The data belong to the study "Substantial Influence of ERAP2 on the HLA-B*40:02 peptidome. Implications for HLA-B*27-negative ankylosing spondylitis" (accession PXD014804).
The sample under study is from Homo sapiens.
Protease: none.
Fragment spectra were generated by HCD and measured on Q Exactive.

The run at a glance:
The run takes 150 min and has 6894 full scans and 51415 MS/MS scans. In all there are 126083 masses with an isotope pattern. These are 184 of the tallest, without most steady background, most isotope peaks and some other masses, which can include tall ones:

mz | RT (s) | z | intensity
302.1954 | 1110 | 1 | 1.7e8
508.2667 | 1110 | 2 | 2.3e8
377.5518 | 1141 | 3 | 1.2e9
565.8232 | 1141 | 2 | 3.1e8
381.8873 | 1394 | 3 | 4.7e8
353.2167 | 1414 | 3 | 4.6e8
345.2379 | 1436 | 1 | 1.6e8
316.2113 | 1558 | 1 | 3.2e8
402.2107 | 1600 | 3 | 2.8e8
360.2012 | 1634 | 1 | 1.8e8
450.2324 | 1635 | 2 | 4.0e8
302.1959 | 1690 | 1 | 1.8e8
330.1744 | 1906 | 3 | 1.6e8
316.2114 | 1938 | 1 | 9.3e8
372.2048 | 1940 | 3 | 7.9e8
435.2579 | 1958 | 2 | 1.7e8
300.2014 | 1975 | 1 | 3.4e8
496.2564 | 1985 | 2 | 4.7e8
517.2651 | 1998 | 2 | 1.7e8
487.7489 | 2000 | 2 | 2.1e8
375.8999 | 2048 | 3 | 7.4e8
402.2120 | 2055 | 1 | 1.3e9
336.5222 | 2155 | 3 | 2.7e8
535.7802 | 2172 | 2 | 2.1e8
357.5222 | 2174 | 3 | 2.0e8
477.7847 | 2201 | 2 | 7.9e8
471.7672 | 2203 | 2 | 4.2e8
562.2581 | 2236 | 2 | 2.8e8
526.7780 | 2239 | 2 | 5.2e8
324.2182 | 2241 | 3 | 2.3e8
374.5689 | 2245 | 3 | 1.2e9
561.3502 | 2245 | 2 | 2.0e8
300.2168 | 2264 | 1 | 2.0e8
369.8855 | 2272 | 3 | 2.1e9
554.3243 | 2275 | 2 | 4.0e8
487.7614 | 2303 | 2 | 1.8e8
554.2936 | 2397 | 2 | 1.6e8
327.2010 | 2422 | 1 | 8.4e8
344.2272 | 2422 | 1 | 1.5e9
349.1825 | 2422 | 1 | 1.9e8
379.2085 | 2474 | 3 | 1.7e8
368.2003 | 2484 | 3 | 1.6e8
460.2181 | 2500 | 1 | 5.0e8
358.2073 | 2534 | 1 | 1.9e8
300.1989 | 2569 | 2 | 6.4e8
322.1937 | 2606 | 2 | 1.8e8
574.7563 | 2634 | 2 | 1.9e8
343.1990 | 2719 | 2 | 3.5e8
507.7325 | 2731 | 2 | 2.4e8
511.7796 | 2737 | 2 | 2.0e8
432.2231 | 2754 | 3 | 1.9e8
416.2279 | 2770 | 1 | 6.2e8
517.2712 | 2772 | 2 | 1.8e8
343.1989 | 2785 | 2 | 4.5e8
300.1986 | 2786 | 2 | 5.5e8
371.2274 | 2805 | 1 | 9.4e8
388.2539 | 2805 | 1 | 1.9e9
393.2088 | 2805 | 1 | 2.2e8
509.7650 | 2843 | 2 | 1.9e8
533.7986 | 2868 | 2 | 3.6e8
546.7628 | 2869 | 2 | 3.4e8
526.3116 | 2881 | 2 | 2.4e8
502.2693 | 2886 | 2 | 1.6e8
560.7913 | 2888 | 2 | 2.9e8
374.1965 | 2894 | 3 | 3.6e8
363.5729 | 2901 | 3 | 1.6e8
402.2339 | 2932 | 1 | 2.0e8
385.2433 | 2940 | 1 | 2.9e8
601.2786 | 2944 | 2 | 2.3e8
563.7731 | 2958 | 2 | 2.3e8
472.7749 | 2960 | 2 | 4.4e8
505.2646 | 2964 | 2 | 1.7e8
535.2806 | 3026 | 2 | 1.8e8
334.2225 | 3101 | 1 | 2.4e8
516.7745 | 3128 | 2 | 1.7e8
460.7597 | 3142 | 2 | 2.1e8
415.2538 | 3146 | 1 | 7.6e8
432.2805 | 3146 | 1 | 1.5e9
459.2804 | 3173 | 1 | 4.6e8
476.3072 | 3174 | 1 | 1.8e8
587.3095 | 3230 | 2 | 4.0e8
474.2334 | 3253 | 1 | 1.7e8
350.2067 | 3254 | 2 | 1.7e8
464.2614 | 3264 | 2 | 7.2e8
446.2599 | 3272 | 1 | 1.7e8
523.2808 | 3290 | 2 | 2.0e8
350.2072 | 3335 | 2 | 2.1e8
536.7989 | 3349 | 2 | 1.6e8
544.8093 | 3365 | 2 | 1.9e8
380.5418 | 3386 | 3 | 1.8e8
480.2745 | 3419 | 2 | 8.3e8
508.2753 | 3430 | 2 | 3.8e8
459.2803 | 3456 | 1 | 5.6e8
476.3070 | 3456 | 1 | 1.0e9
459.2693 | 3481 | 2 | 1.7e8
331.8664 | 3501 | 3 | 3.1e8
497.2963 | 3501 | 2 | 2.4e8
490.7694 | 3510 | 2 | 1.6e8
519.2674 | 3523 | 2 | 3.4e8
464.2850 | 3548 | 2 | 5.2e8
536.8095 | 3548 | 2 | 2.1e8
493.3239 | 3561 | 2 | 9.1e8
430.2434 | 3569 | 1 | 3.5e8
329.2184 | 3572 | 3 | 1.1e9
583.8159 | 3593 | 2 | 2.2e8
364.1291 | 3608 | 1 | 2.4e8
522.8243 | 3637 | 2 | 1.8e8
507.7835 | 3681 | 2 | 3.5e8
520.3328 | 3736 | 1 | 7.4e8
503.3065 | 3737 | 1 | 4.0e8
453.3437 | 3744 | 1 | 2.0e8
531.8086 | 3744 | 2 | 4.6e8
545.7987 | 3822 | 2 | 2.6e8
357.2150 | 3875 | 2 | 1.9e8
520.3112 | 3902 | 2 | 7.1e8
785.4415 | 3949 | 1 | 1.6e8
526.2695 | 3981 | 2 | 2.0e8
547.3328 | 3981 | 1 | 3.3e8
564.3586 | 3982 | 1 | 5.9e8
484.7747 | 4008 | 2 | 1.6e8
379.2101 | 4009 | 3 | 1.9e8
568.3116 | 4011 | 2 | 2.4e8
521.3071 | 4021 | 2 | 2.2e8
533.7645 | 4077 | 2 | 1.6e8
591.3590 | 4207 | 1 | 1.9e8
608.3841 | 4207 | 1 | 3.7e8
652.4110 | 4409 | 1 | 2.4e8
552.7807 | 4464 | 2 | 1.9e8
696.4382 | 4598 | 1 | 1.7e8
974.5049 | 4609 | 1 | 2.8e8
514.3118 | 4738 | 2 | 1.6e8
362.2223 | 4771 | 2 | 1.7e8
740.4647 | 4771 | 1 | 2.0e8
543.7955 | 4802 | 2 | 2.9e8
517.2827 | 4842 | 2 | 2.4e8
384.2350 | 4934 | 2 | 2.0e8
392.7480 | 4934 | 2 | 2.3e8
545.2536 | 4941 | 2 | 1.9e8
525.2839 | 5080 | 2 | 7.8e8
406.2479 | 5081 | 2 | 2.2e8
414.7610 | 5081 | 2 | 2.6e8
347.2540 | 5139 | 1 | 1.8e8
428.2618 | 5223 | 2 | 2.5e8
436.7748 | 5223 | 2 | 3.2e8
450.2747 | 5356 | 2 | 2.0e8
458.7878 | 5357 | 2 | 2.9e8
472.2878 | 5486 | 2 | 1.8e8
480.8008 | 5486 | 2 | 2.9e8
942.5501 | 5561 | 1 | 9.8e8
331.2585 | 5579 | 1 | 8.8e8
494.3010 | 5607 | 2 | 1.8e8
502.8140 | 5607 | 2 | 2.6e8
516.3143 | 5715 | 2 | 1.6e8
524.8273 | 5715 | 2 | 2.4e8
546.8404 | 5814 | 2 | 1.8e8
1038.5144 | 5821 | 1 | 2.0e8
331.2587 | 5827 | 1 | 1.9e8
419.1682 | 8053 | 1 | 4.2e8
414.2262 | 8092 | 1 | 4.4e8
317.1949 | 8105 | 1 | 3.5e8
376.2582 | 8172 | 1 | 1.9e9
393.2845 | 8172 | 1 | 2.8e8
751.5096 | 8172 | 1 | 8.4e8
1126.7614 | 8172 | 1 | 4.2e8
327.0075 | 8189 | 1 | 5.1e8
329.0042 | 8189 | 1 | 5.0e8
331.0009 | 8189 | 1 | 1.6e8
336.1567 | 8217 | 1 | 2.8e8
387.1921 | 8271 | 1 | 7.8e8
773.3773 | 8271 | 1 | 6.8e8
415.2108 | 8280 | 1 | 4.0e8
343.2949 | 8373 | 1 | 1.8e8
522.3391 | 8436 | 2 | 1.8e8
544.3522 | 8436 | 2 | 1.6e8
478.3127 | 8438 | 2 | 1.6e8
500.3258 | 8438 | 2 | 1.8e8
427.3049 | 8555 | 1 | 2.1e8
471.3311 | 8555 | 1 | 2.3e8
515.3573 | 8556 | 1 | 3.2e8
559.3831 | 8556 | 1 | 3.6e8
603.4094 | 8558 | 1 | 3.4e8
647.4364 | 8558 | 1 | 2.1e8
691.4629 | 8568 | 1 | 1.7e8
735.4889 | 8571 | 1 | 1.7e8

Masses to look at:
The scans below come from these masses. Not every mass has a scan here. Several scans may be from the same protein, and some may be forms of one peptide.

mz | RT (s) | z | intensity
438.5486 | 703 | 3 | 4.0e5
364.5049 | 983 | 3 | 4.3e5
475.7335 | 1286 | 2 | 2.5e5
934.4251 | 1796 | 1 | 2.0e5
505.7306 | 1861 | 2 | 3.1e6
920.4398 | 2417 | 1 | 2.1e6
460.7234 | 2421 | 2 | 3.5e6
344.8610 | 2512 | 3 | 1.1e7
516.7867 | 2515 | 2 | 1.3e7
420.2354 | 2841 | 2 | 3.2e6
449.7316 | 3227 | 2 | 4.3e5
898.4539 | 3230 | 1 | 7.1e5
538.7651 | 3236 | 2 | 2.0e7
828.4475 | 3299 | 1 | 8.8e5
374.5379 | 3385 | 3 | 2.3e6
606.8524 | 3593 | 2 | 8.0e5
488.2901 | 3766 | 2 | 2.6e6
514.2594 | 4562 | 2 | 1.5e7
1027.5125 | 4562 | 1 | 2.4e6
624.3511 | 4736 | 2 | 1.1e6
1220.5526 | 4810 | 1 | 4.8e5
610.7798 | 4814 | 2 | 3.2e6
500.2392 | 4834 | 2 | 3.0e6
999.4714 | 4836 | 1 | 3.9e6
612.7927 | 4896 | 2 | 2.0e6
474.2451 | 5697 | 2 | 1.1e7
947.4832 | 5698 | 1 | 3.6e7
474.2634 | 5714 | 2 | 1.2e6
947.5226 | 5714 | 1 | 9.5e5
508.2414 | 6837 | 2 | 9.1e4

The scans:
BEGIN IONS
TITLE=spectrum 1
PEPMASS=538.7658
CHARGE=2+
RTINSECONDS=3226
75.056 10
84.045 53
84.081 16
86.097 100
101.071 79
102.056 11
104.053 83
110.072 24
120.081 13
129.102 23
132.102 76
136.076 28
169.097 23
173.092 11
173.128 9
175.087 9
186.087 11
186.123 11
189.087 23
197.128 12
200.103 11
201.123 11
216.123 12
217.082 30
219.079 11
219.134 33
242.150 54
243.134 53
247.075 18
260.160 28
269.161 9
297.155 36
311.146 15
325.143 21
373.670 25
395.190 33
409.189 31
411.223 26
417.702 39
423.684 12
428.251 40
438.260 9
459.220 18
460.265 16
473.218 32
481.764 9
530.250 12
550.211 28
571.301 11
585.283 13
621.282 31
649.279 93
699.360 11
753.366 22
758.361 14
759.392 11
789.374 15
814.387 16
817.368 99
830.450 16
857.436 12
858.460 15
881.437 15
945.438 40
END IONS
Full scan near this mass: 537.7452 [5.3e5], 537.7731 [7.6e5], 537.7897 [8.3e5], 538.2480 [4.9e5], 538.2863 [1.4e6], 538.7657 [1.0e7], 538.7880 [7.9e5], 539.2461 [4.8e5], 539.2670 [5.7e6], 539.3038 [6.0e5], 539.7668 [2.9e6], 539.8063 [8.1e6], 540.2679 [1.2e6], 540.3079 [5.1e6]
Marked peaks:
132.10: y1
260.16: y2
428.25: y4
830.45: y7
247.08: b2
550.21: b4
649.28: b5
325.14: b5²⁺
373.67: b6²⁺
817.37: b7
409.19: b7²⁺
473.22: b8²⁺
242.15: y2-H2O
243.13: y2-NH3
411.22: y4-NH3
585.28: b5-CH4SO
753.37: b7-CH4SO
219.08: a2
621.28: a5
789.37: a7
530.25: precursor-NH3²⁺
169.10: internal PA
197.13: internal VP
200.10: internal AQ
297.16: internal PAQ
84.05: immonium Q-NH3
86.10: immonium L/I
101.07: immonium Q
104.05: immonium M
Assignment: MDM(+15.99)RVPAQL (prob. 99%)
Source protein: Immunoglobulin kappa variable 1D-8 (IGKV1D-8, A0A087WSZ0) (or a close relative)

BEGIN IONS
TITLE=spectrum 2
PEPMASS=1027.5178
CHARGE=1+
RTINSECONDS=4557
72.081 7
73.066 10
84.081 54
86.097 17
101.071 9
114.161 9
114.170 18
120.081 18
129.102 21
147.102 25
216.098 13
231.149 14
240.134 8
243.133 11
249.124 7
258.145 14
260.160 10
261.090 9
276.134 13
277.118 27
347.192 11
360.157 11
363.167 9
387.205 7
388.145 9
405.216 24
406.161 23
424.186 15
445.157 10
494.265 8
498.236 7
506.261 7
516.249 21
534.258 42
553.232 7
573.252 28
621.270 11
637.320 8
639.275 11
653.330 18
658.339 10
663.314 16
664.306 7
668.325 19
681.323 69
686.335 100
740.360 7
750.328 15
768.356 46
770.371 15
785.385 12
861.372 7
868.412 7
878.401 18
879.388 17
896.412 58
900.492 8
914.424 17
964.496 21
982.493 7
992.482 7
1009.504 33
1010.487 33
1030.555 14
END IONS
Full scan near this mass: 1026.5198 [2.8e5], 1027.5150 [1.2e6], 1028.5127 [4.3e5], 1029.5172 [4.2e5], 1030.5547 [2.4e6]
Marked peaks:
260.16: y2
347.19: y3
494.27: y4
770.37: y6
258.15: b2
405.22: b3
534.26: b4
681.32: b5
768.36: b6
896.41: b7
516.25: b4-H2O
663.31: b5-H2O
878.40: b7-H2O
879.39: b7-NH3
506.26: a4
653.33: a5
740.36: a6
1009.50: precursor-H2O
1010.49: precursor-NH3
216.10: internal SQ
249.12: internal EF-CO
277.12: internal EF
363.17: internal FSQ
406.16: internal EFE
424.19: internal FEF
553.23: internal EFEF
84.08: immonium K-NH3
86.10: immonium L/I
101.07: immonium Q
120.08: immonium F
Assignment: KEFEFSQL (prob. 90%)
Source protein: Signal recognition particle receptor subunit beta (SRPRB, Q9Y5M8)

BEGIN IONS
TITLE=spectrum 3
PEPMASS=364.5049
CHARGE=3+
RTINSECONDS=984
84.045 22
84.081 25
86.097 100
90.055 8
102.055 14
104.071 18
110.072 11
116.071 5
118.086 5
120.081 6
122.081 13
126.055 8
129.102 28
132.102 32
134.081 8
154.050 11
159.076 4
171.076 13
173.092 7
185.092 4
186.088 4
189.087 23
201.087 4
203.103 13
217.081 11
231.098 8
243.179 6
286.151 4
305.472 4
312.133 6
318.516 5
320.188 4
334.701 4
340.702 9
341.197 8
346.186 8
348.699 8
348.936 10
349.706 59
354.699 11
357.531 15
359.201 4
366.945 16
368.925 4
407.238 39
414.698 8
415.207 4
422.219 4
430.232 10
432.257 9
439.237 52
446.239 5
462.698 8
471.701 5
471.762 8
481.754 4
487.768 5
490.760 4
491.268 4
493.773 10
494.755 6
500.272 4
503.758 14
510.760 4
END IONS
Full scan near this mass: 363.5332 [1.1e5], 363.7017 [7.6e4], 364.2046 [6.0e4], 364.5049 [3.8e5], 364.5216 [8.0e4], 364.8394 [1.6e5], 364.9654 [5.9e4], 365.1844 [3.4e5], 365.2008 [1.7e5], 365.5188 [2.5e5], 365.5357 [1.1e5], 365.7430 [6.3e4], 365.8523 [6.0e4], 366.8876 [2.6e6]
Marked peaks:
132.10: y1
320.19: y3
231.10: b2
471.70: b8-H2O²⁺
203.10: a2
84.05: immonium E-H2O
84.08: immonium K-NH3
86.10: immonium L/I
102.06: immonium E
110.07: immonium H
Assignment: TEHM(+15.99)KESTL (prob. 30%) or KTDRGTDDSP (prob. 5%)
Source protein: Importin subunit beta-1 (KPNB1, Q14974), if the peptide is right

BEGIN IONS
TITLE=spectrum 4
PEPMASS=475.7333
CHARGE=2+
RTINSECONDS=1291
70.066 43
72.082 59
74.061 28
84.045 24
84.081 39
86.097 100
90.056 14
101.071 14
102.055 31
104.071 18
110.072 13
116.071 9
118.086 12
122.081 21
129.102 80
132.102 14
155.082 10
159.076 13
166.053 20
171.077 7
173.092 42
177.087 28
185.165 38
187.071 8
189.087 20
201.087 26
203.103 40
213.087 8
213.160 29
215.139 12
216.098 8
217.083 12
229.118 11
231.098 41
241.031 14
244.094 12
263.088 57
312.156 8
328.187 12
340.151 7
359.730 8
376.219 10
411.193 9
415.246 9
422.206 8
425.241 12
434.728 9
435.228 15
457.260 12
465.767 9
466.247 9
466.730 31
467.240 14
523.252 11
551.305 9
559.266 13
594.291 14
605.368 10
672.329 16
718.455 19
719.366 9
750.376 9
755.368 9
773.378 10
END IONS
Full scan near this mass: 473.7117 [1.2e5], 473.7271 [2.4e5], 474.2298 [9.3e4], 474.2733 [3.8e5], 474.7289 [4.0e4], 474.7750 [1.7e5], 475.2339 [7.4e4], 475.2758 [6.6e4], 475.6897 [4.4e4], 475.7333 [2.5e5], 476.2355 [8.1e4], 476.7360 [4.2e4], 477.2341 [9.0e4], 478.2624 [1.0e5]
Marked peaks:
90.06: y1
177.09: y2
376.22: y4
523.25: y5
594.29: y6
244.09: b2
159.08: y2-H2O
340.15: b3-NH3
411.19: b4-NH3
422.21: b8-H2O²⁺
101.07: a1
216.10: a2
466.73: precursor-H2O²⁺
84.05: immonium Q-NH3
84.08: immonium K-NH3
86.10: immonium L/I
Assignment: QDIAM(+15.99)AKSA (prob. 99%)
Source protein: Signal recognition particle receptor subunit beta (SRPRB, Q9Y5M8)

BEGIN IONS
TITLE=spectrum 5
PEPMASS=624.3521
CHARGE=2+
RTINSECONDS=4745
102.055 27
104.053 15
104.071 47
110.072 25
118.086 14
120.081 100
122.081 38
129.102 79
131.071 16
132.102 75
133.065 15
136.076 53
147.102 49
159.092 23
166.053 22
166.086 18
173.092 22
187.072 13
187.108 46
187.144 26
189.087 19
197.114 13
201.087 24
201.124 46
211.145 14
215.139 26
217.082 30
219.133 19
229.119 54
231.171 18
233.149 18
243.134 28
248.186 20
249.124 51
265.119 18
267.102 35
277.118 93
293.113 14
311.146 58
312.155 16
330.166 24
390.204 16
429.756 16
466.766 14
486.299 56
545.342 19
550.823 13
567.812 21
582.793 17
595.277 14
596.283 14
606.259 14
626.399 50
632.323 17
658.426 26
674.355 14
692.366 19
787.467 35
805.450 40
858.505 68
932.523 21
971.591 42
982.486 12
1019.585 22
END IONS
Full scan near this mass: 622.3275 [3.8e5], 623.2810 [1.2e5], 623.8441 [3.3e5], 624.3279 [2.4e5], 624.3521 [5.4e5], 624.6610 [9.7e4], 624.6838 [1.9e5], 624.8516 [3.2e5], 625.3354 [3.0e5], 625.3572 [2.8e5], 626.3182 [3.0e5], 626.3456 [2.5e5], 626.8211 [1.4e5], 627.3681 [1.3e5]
Marked peaks:
132.10: y1
545.34: y4
658.43: y5
787.47: y6
858.51: y7
429.76: y7²⁺
971.59: y8
486.30: y8²⁺
550.82: y9²⁺
277.12: b2
390.20: b3
249.12: a2
102.06: immonium E
120.08: immonium F
Assignment: FEIAELKERL (prob. 99%)
Source protein: YEATS domain-containing protein 4 (YEATS4, O95619)

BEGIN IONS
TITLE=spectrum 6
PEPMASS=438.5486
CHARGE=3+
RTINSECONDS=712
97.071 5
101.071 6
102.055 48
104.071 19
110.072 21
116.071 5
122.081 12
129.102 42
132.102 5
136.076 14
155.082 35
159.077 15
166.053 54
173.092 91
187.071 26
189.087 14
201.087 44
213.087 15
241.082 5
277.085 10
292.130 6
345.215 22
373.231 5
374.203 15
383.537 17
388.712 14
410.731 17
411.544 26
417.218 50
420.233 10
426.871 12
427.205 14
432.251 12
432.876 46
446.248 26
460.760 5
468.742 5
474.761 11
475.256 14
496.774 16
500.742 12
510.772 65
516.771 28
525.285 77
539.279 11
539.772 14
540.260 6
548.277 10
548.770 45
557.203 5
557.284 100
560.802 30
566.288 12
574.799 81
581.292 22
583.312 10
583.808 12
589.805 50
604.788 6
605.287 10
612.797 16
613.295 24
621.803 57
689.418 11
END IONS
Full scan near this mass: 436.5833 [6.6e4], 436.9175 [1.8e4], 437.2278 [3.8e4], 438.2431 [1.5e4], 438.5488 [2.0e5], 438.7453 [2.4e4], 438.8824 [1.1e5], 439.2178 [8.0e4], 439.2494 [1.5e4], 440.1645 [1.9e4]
Marked peaks:
166.05: y1
500.74: y7²⁺
557.28: y8²⁺
621.80: y9²⁺
201.09: b2
446.25: b7²⁺
510.77: b8²⁺
574.80: b9²⁺
277.09: y2-NH3
468.74: y7-CH4SO²⁺
525.29: y8-CH4SO²⁺
548.28: y8-H2O²⁺
548.77: y8-NH3²⁺
589.81: y9-CH4SO²⁺
612.80: y9-H2O²⁺
613.30: y9-NH3²⁺
566.29: b9-NH3²⁺
173.09: a2
417.22: precursor-CH4SO³⁺
432.88: precursor-NH3³⁺
101.07: immonium Q
102.06: immonium E
110.07: immonium H
Assignment: AELQRRHEQM(+15.99) (prob. 90%)
Source protein: Septin-7 (SEPTIN7, Q16181)

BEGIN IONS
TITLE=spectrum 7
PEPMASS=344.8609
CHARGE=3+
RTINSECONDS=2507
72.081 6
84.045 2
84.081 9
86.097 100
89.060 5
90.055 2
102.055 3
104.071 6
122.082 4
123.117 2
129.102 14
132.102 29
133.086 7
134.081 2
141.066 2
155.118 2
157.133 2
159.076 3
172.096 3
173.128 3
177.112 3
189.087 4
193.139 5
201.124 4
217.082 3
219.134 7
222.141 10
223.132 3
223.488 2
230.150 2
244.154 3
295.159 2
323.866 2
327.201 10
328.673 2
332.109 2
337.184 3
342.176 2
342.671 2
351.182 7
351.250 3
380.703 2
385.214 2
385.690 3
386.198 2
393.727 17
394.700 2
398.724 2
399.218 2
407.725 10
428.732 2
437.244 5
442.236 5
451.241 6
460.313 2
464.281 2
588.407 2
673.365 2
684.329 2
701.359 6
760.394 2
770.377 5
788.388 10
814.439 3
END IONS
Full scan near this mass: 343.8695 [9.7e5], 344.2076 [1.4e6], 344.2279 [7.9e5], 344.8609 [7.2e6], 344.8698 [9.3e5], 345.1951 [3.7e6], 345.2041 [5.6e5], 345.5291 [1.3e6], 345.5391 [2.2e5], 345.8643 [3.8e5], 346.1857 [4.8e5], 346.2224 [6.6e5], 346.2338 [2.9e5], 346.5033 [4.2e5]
Marked peaks:
132.10: y1
219.13: y2
701.36: b6
351.18: b6²⁺
814.44: b7
407.73: b7²⁺
451.24: b8²⁺
201.12: y2-H2O
684.33: b6-NH3
342.18: b6-H2O²⁺
342.67: b6-NH3²⁺
398.72: b7-H2O²⁺
442.24: b8-H2O²⁺
230.15: a2
673.37: a6
141.07: internal SA-H2O
159.08: internal SA
189.09: internal ES-CO
217.08: internal ES
84.05: immonium E-H2O
84.08: immonium K-NH3
86.10: immonium L/I
102.06: immonium E
Assignment: KERESALSL (prob. 90%)
Source protein: DNA-binding protein RFXANK (RFXANK, O14593)

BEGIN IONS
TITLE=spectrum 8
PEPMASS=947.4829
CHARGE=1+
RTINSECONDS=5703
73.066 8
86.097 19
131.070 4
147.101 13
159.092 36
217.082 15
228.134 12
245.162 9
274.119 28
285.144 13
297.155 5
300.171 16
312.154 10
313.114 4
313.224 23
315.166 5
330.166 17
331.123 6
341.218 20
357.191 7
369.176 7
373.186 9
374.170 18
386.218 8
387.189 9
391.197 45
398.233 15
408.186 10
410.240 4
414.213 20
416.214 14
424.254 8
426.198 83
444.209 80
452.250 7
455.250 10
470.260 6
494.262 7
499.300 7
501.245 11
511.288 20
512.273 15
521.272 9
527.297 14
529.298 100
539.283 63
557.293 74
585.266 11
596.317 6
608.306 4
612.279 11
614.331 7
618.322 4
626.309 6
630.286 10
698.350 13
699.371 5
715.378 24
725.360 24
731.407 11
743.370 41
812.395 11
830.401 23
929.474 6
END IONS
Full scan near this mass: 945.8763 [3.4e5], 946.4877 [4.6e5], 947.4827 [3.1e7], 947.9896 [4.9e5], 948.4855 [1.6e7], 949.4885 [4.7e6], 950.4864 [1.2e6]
Marked peaks:
391.20: y3
618.32: y6
731.41: y7
217.08: b2
330.17: b3
387.19: b4
444.21: b5
557.29: b6
743.37: b7
830.40: b8
373.19: y3-H2O
369.18: b4-H2O
426.20: b5-H2O
539.28: b6-H2O
725.36: b7-H2O
812.40: b8-H2O
416.21: a5
529.30: a6
715.38: a7
929.47: precursor-H2O
228.13: internal LGG
274.12: internal WS
300.17: internal IW
341.22: internal LGGI
357.19: internal GIW
414.21: internal GGIW
86.10: immonium L/I
159.09: immonium W
Assignment: SELGGIWSV (prob. 99%)
Source protein: COP9 signalosome complex subunit 8 (COPS8, Q99627)

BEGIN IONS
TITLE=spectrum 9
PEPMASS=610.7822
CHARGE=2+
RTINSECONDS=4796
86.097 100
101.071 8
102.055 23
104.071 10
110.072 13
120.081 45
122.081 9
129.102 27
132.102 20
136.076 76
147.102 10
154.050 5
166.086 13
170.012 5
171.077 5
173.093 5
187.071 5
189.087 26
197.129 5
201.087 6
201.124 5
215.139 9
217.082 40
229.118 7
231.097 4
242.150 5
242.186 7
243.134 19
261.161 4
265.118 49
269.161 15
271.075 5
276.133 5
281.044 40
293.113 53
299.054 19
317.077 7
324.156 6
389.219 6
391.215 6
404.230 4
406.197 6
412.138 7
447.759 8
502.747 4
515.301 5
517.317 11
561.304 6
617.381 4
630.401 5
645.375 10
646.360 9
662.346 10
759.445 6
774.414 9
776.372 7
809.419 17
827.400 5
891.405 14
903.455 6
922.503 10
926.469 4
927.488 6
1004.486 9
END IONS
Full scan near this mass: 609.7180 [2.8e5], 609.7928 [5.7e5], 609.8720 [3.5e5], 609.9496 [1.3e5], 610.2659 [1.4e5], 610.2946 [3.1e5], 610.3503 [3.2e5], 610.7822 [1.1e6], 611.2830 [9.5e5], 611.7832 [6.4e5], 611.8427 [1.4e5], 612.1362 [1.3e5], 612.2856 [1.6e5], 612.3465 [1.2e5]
Marked peaks:
132.10: y1
269.16: y2
515.30: y4
776.37: y6
891.41: y7
1004.49: y8
502.75: y8²⁺
217.08: b2
827.40: y7-CH4SO
189.09: a2
86.10: immonium L/I
102.06: immonium E
110.07: immonium H
120.08: immonium F
Assignment: SELDNM(+15.99)FVHL (prob. 99%)
Source protein: Polyglutamylase complex subunit TTLL1 (TTLL1, O95922)

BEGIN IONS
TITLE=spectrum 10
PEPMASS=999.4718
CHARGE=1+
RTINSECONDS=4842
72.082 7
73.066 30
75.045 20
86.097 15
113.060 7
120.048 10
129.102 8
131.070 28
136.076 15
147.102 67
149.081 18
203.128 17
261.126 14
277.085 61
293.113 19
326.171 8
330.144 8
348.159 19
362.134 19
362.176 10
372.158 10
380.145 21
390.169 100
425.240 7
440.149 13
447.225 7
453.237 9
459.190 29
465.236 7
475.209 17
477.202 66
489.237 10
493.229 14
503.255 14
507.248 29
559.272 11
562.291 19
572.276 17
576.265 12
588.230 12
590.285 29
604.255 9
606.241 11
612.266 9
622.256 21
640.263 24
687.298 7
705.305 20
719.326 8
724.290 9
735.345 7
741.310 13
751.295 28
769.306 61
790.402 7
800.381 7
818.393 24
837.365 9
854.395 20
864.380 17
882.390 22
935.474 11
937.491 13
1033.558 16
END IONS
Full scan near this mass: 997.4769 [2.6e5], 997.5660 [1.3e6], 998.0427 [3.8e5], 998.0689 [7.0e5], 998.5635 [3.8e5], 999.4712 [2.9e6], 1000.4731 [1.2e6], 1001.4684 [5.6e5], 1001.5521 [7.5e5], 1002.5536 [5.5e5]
Marked peaks:
507.25: y4
293.11: b2
380.15: b3
493.23: b4
640.26: b5
769.31: b6
882.39: b7
489.24: y4-H2O
818.39: y7-H2O
576.27: b5-CH4SO
622.26: b5-H2O
705.31: b6-CH4SO
751.30: b6-H2O
864.38: b7-H2O
465.24: a4
612.27: a5
741.31: a6
854.40: a7
935.47: precursor-CH4SO
348.16: internal SLM(+15.99)
372.16: internal LM(+15.99)E-H2O
390.17: internal LM(+15.99)E
477.20: internal ESLM(+15.99)
503.26: internal LM(+15.99)EI
72.08: immonium V
86.10: immonium L/I
136.08: immonium Y
Assignment: YESLM(+15.99)EIV (prob. 99%)
Source protein: Importin subunit beta-1 (KPNB1, Q14974)

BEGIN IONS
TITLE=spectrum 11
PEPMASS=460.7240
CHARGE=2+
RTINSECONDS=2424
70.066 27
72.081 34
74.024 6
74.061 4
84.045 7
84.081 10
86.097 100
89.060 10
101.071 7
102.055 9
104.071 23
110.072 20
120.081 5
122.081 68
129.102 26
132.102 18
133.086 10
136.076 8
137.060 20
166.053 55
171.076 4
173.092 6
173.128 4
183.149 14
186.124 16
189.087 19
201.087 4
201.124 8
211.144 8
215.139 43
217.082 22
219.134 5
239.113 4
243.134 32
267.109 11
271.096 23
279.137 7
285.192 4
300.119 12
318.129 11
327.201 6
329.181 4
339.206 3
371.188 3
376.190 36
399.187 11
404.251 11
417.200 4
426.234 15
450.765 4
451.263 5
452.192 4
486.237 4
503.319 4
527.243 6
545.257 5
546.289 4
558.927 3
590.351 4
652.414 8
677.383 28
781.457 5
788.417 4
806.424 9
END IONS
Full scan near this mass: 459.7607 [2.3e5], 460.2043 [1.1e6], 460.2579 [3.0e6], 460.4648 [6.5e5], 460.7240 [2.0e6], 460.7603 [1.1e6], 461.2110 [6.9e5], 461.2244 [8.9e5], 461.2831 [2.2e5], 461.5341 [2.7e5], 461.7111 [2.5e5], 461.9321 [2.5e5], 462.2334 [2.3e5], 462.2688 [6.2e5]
Marked peaks:
166.05: y1
279.14: y2
376.19: y3
217.08: b2
318.13: b3
417.20: b4
545.26: b5
215.14: y2-CH4SO
486.24: y4-H2O
300.12: b3-H2O
399.19: b4-H2O
527.24: b5-H2O
189.09: a2
329.18: internal TVQ
339.21: internal QPI
426.23: internal TVQP
70.07: immonium P
72.08: immonium V
74.06: immonium T
84.05: immonium E-H2O
86.10: immonium L/I
101.07: immonium Q
102.06: immonium E
Assignment: SETVQPIM(+15.99) (prob. 95%)
Source protein: COP9 signalosome complex subunit 8 (COPS8, Q99627)
Another precursor seems to contribute: IESSVGKSL, charge 2, m/z 460.26; its peaks: y1 132.10, y2 219.13, b2 243.13, y4 404.25, y5 503.32, y6 590.35, y7 677.38, b8 788.42, y8 806.42

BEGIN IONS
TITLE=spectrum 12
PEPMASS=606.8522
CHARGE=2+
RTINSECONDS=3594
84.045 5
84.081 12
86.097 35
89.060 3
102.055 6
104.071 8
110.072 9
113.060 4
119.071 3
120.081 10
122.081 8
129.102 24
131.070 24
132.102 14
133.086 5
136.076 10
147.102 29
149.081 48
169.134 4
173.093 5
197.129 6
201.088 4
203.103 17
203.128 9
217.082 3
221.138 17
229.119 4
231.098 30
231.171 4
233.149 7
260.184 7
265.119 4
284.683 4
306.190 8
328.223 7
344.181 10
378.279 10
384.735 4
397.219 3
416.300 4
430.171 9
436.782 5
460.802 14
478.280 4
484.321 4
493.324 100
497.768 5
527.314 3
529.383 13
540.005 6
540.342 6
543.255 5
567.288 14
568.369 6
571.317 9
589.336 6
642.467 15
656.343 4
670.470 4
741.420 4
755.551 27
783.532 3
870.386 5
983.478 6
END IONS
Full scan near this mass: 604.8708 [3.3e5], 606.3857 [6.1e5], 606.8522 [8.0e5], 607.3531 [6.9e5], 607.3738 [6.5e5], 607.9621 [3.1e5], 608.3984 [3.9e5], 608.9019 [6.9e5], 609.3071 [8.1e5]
Marked peaks:
132.10: y1
231.17: y2
328.22: y3
783.53: y7
460.80: y8²⁺
430.17: b3
543.26: b4
656.34: b5
540.34: y5-NH3
265.12: a2
84.05: immonium E-H2O
84.08: immonium K-NH3
86.10: immonium L/I
102.06: immonium E
110.07: immonium H
136.08: immonium Y
Assignment: YEHLITKPVL (prob. 99%)
Source protein: Bifunctional glutamate/proline--tRNA ligase (EPRS1, P07814)

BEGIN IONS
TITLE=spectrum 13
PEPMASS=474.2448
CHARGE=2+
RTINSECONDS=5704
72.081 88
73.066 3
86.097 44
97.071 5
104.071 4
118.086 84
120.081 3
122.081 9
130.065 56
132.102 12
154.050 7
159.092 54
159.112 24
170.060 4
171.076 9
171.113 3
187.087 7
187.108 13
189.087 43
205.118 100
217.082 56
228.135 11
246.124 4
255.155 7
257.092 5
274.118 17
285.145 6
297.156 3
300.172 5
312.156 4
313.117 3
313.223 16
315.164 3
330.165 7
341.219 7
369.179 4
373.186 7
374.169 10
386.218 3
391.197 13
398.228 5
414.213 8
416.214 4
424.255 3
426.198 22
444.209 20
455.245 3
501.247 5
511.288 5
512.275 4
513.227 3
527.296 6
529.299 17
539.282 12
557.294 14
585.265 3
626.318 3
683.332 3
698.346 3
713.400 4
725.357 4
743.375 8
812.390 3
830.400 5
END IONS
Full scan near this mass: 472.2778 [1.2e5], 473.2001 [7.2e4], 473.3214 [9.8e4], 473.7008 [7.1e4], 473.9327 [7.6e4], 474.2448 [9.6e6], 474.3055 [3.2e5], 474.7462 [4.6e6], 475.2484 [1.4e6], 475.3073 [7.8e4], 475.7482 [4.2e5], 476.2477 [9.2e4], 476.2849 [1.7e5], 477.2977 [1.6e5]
The same neutral mass as scan 8, at another charge and at about the same time. Recurring here: scan 8's b2, b3, b5, b6, b7, b8 and y3.
Marked peaks:
118.09: y1
205.12: y2
391.20: y3
217.08: b2
330.17: b3
444.21: b5
557.29: b6
743.38: b7
830.40: b8
187.11: y2-H2O
373.19: y3-H2O
713.40: y7-H2O
312.16: b3-H2O
369.18: b4-H2O
426.20: b5-H2O
539.28: b6-H2O
725.36: b7-H2O
812.39: b8-H2O
189.09: a2
416.21: a5
529.30: a6
171.11: internal LG
228.14: internal LGG
246.12: internal WS-CO
274.12: internal WS
300.17: internal IW
341.22: internal LGGI
414.21: internal GGIW
72.08: immonium V
86.10: immonium L/I
159.09: immonium W
Assignment: SELGGIWSV (prob. 99%)
Source protein: COP9 signalosome complex subunit 8 (COPS8, Q99627)

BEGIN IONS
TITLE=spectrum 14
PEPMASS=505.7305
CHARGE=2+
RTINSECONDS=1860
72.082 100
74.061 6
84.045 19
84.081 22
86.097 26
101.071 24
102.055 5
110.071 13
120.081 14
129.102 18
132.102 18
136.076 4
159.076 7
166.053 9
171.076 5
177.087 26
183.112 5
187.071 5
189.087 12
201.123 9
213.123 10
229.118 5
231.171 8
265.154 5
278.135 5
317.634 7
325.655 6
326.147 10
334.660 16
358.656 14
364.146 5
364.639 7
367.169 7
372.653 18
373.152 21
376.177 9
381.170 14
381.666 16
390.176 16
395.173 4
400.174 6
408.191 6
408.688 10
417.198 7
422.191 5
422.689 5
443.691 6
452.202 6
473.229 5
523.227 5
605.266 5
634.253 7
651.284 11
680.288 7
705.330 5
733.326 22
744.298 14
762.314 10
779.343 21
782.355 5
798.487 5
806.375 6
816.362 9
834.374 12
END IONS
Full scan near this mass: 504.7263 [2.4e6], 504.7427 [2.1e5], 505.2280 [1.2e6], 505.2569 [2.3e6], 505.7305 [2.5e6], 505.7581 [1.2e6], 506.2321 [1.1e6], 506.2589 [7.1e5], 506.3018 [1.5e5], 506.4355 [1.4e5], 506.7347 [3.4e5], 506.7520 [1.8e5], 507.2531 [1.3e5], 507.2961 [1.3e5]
Marked peaks:
177.09: y2
278.14: y3
187.07: b2
605.27: b5
733.33: b6
367.17: b6²⁺
834.37: b7
806.38: y7-H2O
326.15: b3-NH3
358.66: b6-NH3²⁺
816.36: b7-H2O
408.69: b7-H2O²⁺
452.20: b8-H2O²⁺
159.08: a2
705.33: a6
74.06: immonium T
84.05: immonium E-H2O
101.07: immonium Q
102.06: immonium E
120.08: immonium F
Assignment: GERDFQTSA (prob. 70%)
Source protein: KAT8 regulatory NSL complex subunit 3 (KANSL3, Q9P2N6), if the peptide is right

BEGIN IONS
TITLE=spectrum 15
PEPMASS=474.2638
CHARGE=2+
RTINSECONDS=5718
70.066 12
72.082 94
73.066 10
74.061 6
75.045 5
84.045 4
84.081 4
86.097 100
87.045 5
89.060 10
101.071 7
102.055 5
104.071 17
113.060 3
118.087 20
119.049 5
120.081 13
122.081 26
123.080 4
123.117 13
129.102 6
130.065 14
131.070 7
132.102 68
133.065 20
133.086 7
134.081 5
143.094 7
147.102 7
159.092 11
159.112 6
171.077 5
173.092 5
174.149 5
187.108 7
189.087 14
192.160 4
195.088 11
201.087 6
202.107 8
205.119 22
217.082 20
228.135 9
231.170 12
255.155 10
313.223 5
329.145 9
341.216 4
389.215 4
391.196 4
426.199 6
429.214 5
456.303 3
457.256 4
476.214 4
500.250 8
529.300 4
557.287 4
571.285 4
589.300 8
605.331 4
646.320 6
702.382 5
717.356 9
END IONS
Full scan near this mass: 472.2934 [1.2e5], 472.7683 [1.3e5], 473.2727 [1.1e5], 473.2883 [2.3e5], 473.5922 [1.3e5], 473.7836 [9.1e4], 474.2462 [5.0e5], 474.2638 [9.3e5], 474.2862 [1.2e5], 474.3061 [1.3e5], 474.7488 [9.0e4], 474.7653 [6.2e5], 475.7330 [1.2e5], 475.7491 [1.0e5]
Marked peaks:
132.10: y1
231.17: y2
201.09: b2
329.15: b3
476.21: b4
589.30: b5
646.32: b6
717.36: b7
341.22: y4-H2O
571.29: b5-H2O
173.09: a2
228.14: internal GAV
72.08: immonium V
84.05: immonium E-H2O
86.10: immonium L/I
101.07: immonium Q
102.06: immonium E
120.08: immonium F
Assignment: AEQFLGAVL (prob. 98%)
Source protein: Threonine--tRNA ligase, mitochondrial (TARS2, Q9BW92)

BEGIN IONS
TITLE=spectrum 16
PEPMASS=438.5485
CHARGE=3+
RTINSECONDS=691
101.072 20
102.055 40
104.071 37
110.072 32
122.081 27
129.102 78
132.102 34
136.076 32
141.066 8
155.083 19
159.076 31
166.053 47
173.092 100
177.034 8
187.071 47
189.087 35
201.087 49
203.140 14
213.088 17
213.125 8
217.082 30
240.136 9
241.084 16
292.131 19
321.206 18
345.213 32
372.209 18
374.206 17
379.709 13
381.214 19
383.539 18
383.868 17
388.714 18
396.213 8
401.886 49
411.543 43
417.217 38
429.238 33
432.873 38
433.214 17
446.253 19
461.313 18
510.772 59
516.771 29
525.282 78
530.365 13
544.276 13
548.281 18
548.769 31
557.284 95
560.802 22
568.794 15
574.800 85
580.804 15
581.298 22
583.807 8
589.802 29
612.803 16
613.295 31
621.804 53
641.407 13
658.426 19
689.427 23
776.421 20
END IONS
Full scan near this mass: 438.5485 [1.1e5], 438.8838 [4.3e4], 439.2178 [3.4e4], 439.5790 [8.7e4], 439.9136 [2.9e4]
Same precursor as scan 6 and at about the same time. Shared peaks include that scan's b2, b7²⁺, b8²⁺, b9²⁺, y1, y8²⁺ and y9²⁺.
Marked peaks:
166.05: y1
557.28: y8²⁺
621.80: y9²⁺
201.09: b2
446.25: b7²⁺
510.77: b8²⁺
574.80: b9²⁺
525.28: y8-CH4SO²⁺
548.28: y8-H2O²⁺
548.77: y8-NH3²⁺
589.80: y9-CH4SO²⁺
612.80: y9-H2O²⁺
613.30: y9-NH3²⁺
173.09: a2
417.22: precursor-CH4SO³⁺
432.87: precursor-NH3³⁺
101.07: immonium Q
102.06: immonium E
110.07: immonium H
Assignment: AELQRRHEQM(+15.99) (prob. 90%)
Source protein: Septin-7 (SEPTIN7, Q16181)

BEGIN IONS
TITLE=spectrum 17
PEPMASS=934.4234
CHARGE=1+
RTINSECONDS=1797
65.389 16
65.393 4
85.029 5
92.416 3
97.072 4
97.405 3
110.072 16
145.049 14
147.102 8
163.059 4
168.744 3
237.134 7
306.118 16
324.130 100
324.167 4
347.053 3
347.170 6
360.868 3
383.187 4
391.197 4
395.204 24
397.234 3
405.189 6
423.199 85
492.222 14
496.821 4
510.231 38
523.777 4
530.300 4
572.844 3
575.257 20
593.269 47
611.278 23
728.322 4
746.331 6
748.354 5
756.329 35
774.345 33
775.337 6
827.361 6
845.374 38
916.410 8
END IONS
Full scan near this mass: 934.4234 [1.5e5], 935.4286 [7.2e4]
Marked peaks:
748.35: y7
324.13: b3
423.20: b4
510.23: b5
611.28: b6
774.35: b7
845.37: b8
405.19: b4-H2O
492.22: b5-H2O
593.27: b6-H2O
756.33: b7-H2O
827.36: b8-H2O
395.20: a4
916.41: precursor-H2O
237.13: internal HV
324.17: internal HVS
110.07: immonium H
Assignment: ADHVSTYAA (prob. 99%)
Source protein: HLA class II histocompatibility antigen, DP alpha 1 chain (HLA-DPA1, P20036)

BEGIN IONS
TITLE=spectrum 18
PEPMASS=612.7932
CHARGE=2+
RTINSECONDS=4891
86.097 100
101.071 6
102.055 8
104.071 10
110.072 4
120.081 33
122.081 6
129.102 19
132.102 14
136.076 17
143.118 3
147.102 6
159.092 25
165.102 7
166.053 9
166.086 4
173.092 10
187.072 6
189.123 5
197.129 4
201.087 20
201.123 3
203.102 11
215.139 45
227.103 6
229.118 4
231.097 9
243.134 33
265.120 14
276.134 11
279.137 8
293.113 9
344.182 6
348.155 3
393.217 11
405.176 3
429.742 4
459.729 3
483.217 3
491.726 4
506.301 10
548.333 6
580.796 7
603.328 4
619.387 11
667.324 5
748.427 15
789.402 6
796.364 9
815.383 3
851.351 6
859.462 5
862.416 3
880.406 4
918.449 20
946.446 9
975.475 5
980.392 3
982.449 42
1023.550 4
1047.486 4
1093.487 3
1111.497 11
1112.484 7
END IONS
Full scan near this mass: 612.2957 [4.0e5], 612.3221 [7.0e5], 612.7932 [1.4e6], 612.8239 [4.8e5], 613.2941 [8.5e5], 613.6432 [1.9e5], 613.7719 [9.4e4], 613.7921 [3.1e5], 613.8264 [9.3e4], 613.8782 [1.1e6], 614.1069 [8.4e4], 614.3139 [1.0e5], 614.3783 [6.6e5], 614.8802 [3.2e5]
Marked peaks:
132.10: y1
279.14: y2
667.32: y5
796.36: y6
982.45: y7
491.73: y7²⁺
1111.50: y8
243.13: b2
946.45: b7
1093.49: b8
603.33: y5-CH4SO
459.73: y7-CH4SO²⁺
483.22: y7-NH3²⁺
1047.49: y8-CH4SO
215.14: a2
918.45: a7
580.80: precursor-CH4SO²⁺
86.10: immonium L/I
102.06: immonium E
159.09: immonium W
Assignment: IEWERTMM(+15.99)L (prob. 99%)
Source protein: NACHT, LRR and PYD domains-containing protein 7 (NLRP7, Q8WX94)
Another precursor seems to contribute: AEFQELLKVM(+15.99), charge 2, m/z 612.32; its peaks: y1 166.05, b2 201.09, y2 265.12, b3 348.16, y3 393.22, y4 506.30, y5 619.39, y6 748.43, y8 1023.55

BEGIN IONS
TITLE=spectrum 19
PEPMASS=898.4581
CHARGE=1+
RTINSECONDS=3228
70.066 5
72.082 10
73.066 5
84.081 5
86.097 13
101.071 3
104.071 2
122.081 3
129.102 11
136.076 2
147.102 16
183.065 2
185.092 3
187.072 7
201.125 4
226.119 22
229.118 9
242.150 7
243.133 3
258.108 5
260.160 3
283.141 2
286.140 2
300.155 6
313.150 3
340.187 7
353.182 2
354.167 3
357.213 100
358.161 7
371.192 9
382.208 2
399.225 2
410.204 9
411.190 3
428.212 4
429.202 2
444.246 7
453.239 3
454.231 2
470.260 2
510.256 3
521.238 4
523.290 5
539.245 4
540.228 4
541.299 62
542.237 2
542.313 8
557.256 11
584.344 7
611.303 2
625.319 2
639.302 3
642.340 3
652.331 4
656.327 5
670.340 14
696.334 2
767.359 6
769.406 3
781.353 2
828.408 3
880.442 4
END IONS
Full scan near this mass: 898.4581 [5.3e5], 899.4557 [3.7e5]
Marked peaks:
260.16: y2
357.21: y3
444.25: y4
541.30: y5
670.34: y6
229.12: b2
358.16: b3
639.30: b6
767.36: b7
242.15: y2-H2O
523.29: y5-H2O
652.33: y6-H2O
201.13: a2
611.30: a6
880.44: precursor-H2O
185.09: internal PS
226.12: internal PQ
313.15: internal SPQ
410.20: internal PSPQ
411.19: internal EPSP
70.07: immonium P
72.08: immonium V
86.10: immonium L/I
101.07: immonium Q
Assignment: VEEPSPQL (prob. 90%)
Source protein: Dual specificity mitogen-activated protein kinase kinase 6 (MAP2K6, P52564) (or a close relative)

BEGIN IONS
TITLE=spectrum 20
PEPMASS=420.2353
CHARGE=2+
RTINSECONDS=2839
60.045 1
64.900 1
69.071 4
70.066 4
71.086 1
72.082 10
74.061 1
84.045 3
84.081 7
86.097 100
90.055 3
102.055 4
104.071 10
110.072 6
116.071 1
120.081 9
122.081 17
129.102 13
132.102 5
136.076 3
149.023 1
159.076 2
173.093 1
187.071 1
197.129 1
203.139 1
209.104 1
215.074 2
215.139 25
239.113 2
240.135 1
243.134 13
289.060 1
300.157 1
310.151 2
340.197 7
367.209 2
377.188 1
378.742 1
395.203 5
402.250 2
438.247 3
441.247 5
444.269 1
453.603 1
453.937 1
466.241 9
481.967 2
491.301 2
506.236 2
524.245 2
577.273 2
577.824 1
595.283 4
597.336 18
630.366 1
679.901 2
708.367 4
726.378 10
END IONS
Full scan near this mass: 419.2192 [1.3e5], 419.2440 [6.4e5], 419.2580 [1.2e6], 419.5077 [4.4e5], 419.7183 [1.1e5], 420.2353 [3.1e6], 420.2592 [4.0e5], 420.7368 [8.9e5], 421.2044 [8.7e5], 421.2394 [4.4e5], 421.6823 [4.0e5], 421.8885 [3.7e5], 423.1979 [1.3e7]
Marked peaks:
132.10: y1
203.14: y2
340.20: y3
441.25: y4
597.34: y6
726.38: y7
243.13: b2
300.16: b3
708.37: b7
215.14: a2
159.08: internal EG-CO
187.07: internal EG
209.10: internal HA
239.11: internal TH
310.15: internal THA
395.20: internal GVTH
72.08: immonium V
74.06: immonium T
84.05: immonium E-H2O
86.10: immonium L/I
102.06: immonium E
110.07: immonium H
Assignment: IEGVTHAL (prob. 99%)
Source protein: Bifunctional glutamate/proline--tRNA ligase (EPRS1, P07814)

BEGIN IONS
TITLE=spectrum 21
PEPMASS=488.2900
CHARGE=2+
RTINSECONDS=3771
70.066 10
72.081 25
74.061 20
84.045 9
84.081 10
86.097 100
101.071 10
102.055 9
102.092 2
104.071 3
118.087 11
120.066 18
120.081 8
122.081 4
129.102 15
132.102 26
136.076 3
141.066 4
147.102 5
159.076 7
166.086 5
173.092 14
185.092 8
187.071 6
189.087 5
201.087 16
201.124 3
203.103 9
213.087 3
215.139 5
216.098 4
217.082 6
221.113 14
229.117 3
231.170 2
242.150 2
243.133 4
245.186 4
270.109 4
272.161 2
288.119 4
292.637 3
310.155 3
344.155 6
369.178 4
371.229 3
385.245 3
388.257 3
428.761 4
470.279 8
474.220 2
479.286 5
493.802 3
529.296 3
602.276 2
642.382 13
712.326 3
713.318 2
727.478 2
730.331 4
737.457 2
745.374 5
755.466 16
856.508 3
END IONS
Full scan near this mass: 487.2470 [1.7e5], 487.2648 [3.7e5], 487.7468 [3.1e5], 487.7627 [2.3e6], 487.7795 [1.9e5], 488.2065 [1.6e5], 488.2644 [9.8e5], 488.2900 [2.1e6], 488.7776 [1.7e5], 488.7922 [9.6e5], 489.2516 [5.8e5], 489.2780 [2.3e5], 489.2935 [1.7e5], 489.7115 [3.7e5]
Marked peaks:
120.07: y1
221.11: y2
371.23: b3
529.30: b5
642.38: b6
755.47: b7
856.51: b8
428.76: b8²⁺
102.06: y1-H2O
203.10: y2-H2O
737.46: b7-H2O
479.29: precursor-H2O²⁺
272.16: internal LTG
385.25: internal LTGL
74.06: immonium T
84.05: immonium E-H2O
84.08: immonium K-NH3
86.10: immonium L/I
Assignment: KELTGLLTT (prob. 99%)
Source protein: KAT8 regulatory NSL complex subunit 3 (KANSL3, Q9P2N6)

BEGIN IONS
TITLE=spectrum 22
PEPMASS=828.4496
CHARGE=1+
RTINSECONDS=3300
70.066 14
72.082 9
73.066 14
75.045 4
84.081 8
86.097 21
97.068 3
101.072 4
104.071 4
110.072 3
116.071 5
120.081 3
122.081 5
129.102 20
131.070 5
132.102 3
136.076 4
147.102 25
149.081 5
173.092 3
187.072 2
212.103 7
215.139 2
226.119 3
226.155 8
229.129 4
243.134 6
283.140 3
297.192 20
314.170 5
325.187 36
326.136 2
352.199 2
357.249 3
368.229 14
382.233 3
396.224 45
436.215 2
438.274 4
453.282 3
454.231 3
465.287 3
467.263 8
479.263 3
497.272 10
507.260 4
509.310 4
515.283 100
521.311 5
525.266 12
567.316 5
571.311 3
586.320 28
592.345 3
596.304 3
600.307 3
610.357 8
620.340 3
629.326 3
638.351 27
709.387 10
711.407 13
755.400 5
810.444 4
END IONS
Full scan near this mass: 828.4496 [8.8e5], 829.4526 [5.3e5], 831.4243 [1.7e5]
Marked peaks:
515.28: y6
586.32: y7
243.13: b2
314.17: b3
525.27: b6
638.35: b7
709.39: b8
173.09: y2-H2O
497.27: y6-H2O
507.26: b6-H2O
620.34: b7-H2O
215.14: a2
610.36: a7
212.10: internal PGG
226.12: internal APG
283.14: internal APGG
325.19: internal PGGI
396.22: internal PGGIA
70.07: immonium P
86.10: immonium L/I
Assignment: LEAPGGIAT (prob. 99%)
Source protein: COP9 signalosome complex subunit 8 (COPS8, Q99627)

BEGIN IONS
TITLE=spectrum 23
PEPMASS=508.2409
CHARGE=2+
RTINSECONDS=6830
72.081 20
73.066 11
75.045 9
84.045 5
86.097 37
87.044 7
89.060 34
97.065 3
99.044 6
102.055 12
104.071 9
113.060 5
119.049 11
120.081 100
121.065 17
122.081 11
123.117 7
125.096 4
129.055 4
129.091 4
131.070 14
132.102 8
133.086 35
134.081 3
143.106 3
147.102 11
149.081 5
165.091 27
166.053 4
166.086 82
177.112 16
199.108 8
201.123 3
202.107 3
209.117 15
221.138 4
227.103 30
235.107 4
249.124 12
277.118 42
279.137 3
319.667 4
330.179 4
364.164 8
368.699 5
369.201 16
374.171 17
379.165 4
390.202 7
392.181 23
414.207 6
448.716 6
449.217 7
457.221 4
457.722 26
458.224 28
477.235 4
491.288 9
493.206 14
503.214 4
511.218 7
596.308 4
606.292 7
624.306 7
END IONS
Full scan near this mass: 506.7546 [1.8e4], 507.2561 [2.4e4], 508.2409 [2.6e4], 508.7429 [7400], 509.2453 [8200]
Marked peaks:
166.09: y1
392.18: y3
277.12: b2
390.20: b3
477.24: b4
624.31: b5
374.17: y3-H2O
606.29: b5-H2O
249.12: a2
596.31: a5
84.05: immonium E-H2O
86.10: immonium L/I
102.06: immonium E
120.08: immonium F
Assignment: FEISFPEF (prob. 98%)
Source protein: Mdm2-binding protein (MTBP, Q96DY7)

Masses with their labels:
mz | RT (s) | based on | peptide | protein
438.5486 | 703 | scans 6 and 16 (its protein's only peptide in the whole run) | AELQRRHEQM(+15.99) | SEPTIN7 (rests on one peptide)
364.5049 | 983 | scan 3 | TEHM(+15.99)KESTL (only a guess) | KPNB1, if the peptide is right
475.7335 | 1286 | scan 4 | QDIAM(+15.99)AKSA | SRPRB
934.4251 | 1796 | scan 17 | ADHVSTYAA | HLA-DPA1
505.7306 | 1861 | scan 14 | GERDFQTSA (uncertain) | KANSL3, if the peptide is right
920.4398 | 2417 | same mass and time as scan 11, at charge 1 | SETVQPIM(+15.99) | COPS8
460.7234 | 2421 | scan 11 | SETVQPIM(+15.99) | COPS8
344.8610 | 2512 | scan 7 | KERESALSL | RFXANK
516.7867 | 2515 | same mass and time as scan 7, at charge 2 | KERESALSL | RFXANK
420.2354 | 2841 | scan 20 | IEGVTHAL | EPRS1
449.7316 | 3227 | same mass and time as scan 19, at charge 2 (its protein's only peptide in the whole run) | VEEPSPQL | MAP2K6 (or a close relative) (rests on one peptide)
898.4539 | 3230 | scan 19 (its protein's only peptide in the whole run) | VEEPSPQL | MAP2K6 (or a close relative) (rests on one peptide)
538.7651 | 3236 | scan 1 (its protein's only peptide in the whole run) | MDM(+15.99)RVPAQL | IGKV1D-8 (or a close relative) (rests on one peptide)
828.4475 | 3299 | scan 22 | LEAPGGIAT | COPS8
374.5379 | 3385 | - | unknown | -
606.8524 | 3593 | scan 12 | YEHLITKPVL | EPRS1
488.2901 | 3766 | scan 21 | KELTGLLTT | KANSL3
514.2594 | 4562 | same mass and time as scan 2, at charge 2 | KEFEFSQL | SRPRB
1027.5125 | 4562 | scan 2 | KEFEFSQL | SRPRB
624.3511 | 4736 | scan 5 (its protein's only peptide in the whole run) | FEIAELKERL | YEATS4 (rests on one peptide)
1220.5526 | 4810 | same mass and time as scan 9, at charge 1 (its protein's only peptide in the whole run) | SELDNM(+15.99)FVHL | TTLL1 (rests on one peptide)
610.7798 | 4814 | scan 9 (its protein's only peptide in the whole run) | SELDNM(+15.99)FVHL | TTLL1 (rests on one peptide)
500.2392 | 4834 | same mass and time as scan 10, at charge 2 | YESLM(+15.99)EIV | KPNB1
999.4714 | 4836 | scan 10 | YESLM(+15.99)EIV | KPNB1
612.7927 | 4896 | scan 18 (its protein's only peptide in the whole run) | IEWERTMM(+15.99)L | NLRP7 (rests on one peptide)
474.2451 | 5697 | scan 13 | SELGGIWSV | COPS8
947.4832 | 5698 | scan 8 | SELGGIWSV | COPS8
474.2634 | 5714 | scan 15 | AEQFLGAVL | TARS2
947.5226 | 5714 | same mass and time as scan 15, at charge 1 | AEQFLGAVL | TARS2
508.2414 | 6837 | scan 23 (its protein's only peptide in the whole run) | FEISFPEF | MTBP (rests on one peptide)

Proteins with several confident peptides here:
- Scans 2 and 4: 2 peptides of Signal recognition particle receptor subunit beta (SRPRB, Q9Y5M8). These scans cover residues 182-190 and 230-237 of its 271 residues.
- Scans 8, 11, 13 and 22: 3 peptides of COP9 signalosome complex subunit 8 (COPS8, Q99627). These scans cover residues 25-33, 69-77 and 99-106 of its 209 residues.
- Scans 12 and 20: 2 peptides of Bifunctional glutamate/proline--tRNA ligase (EPRS1, P07814). These scans cover residues 387-394 and 626-635 of its 1512 residues.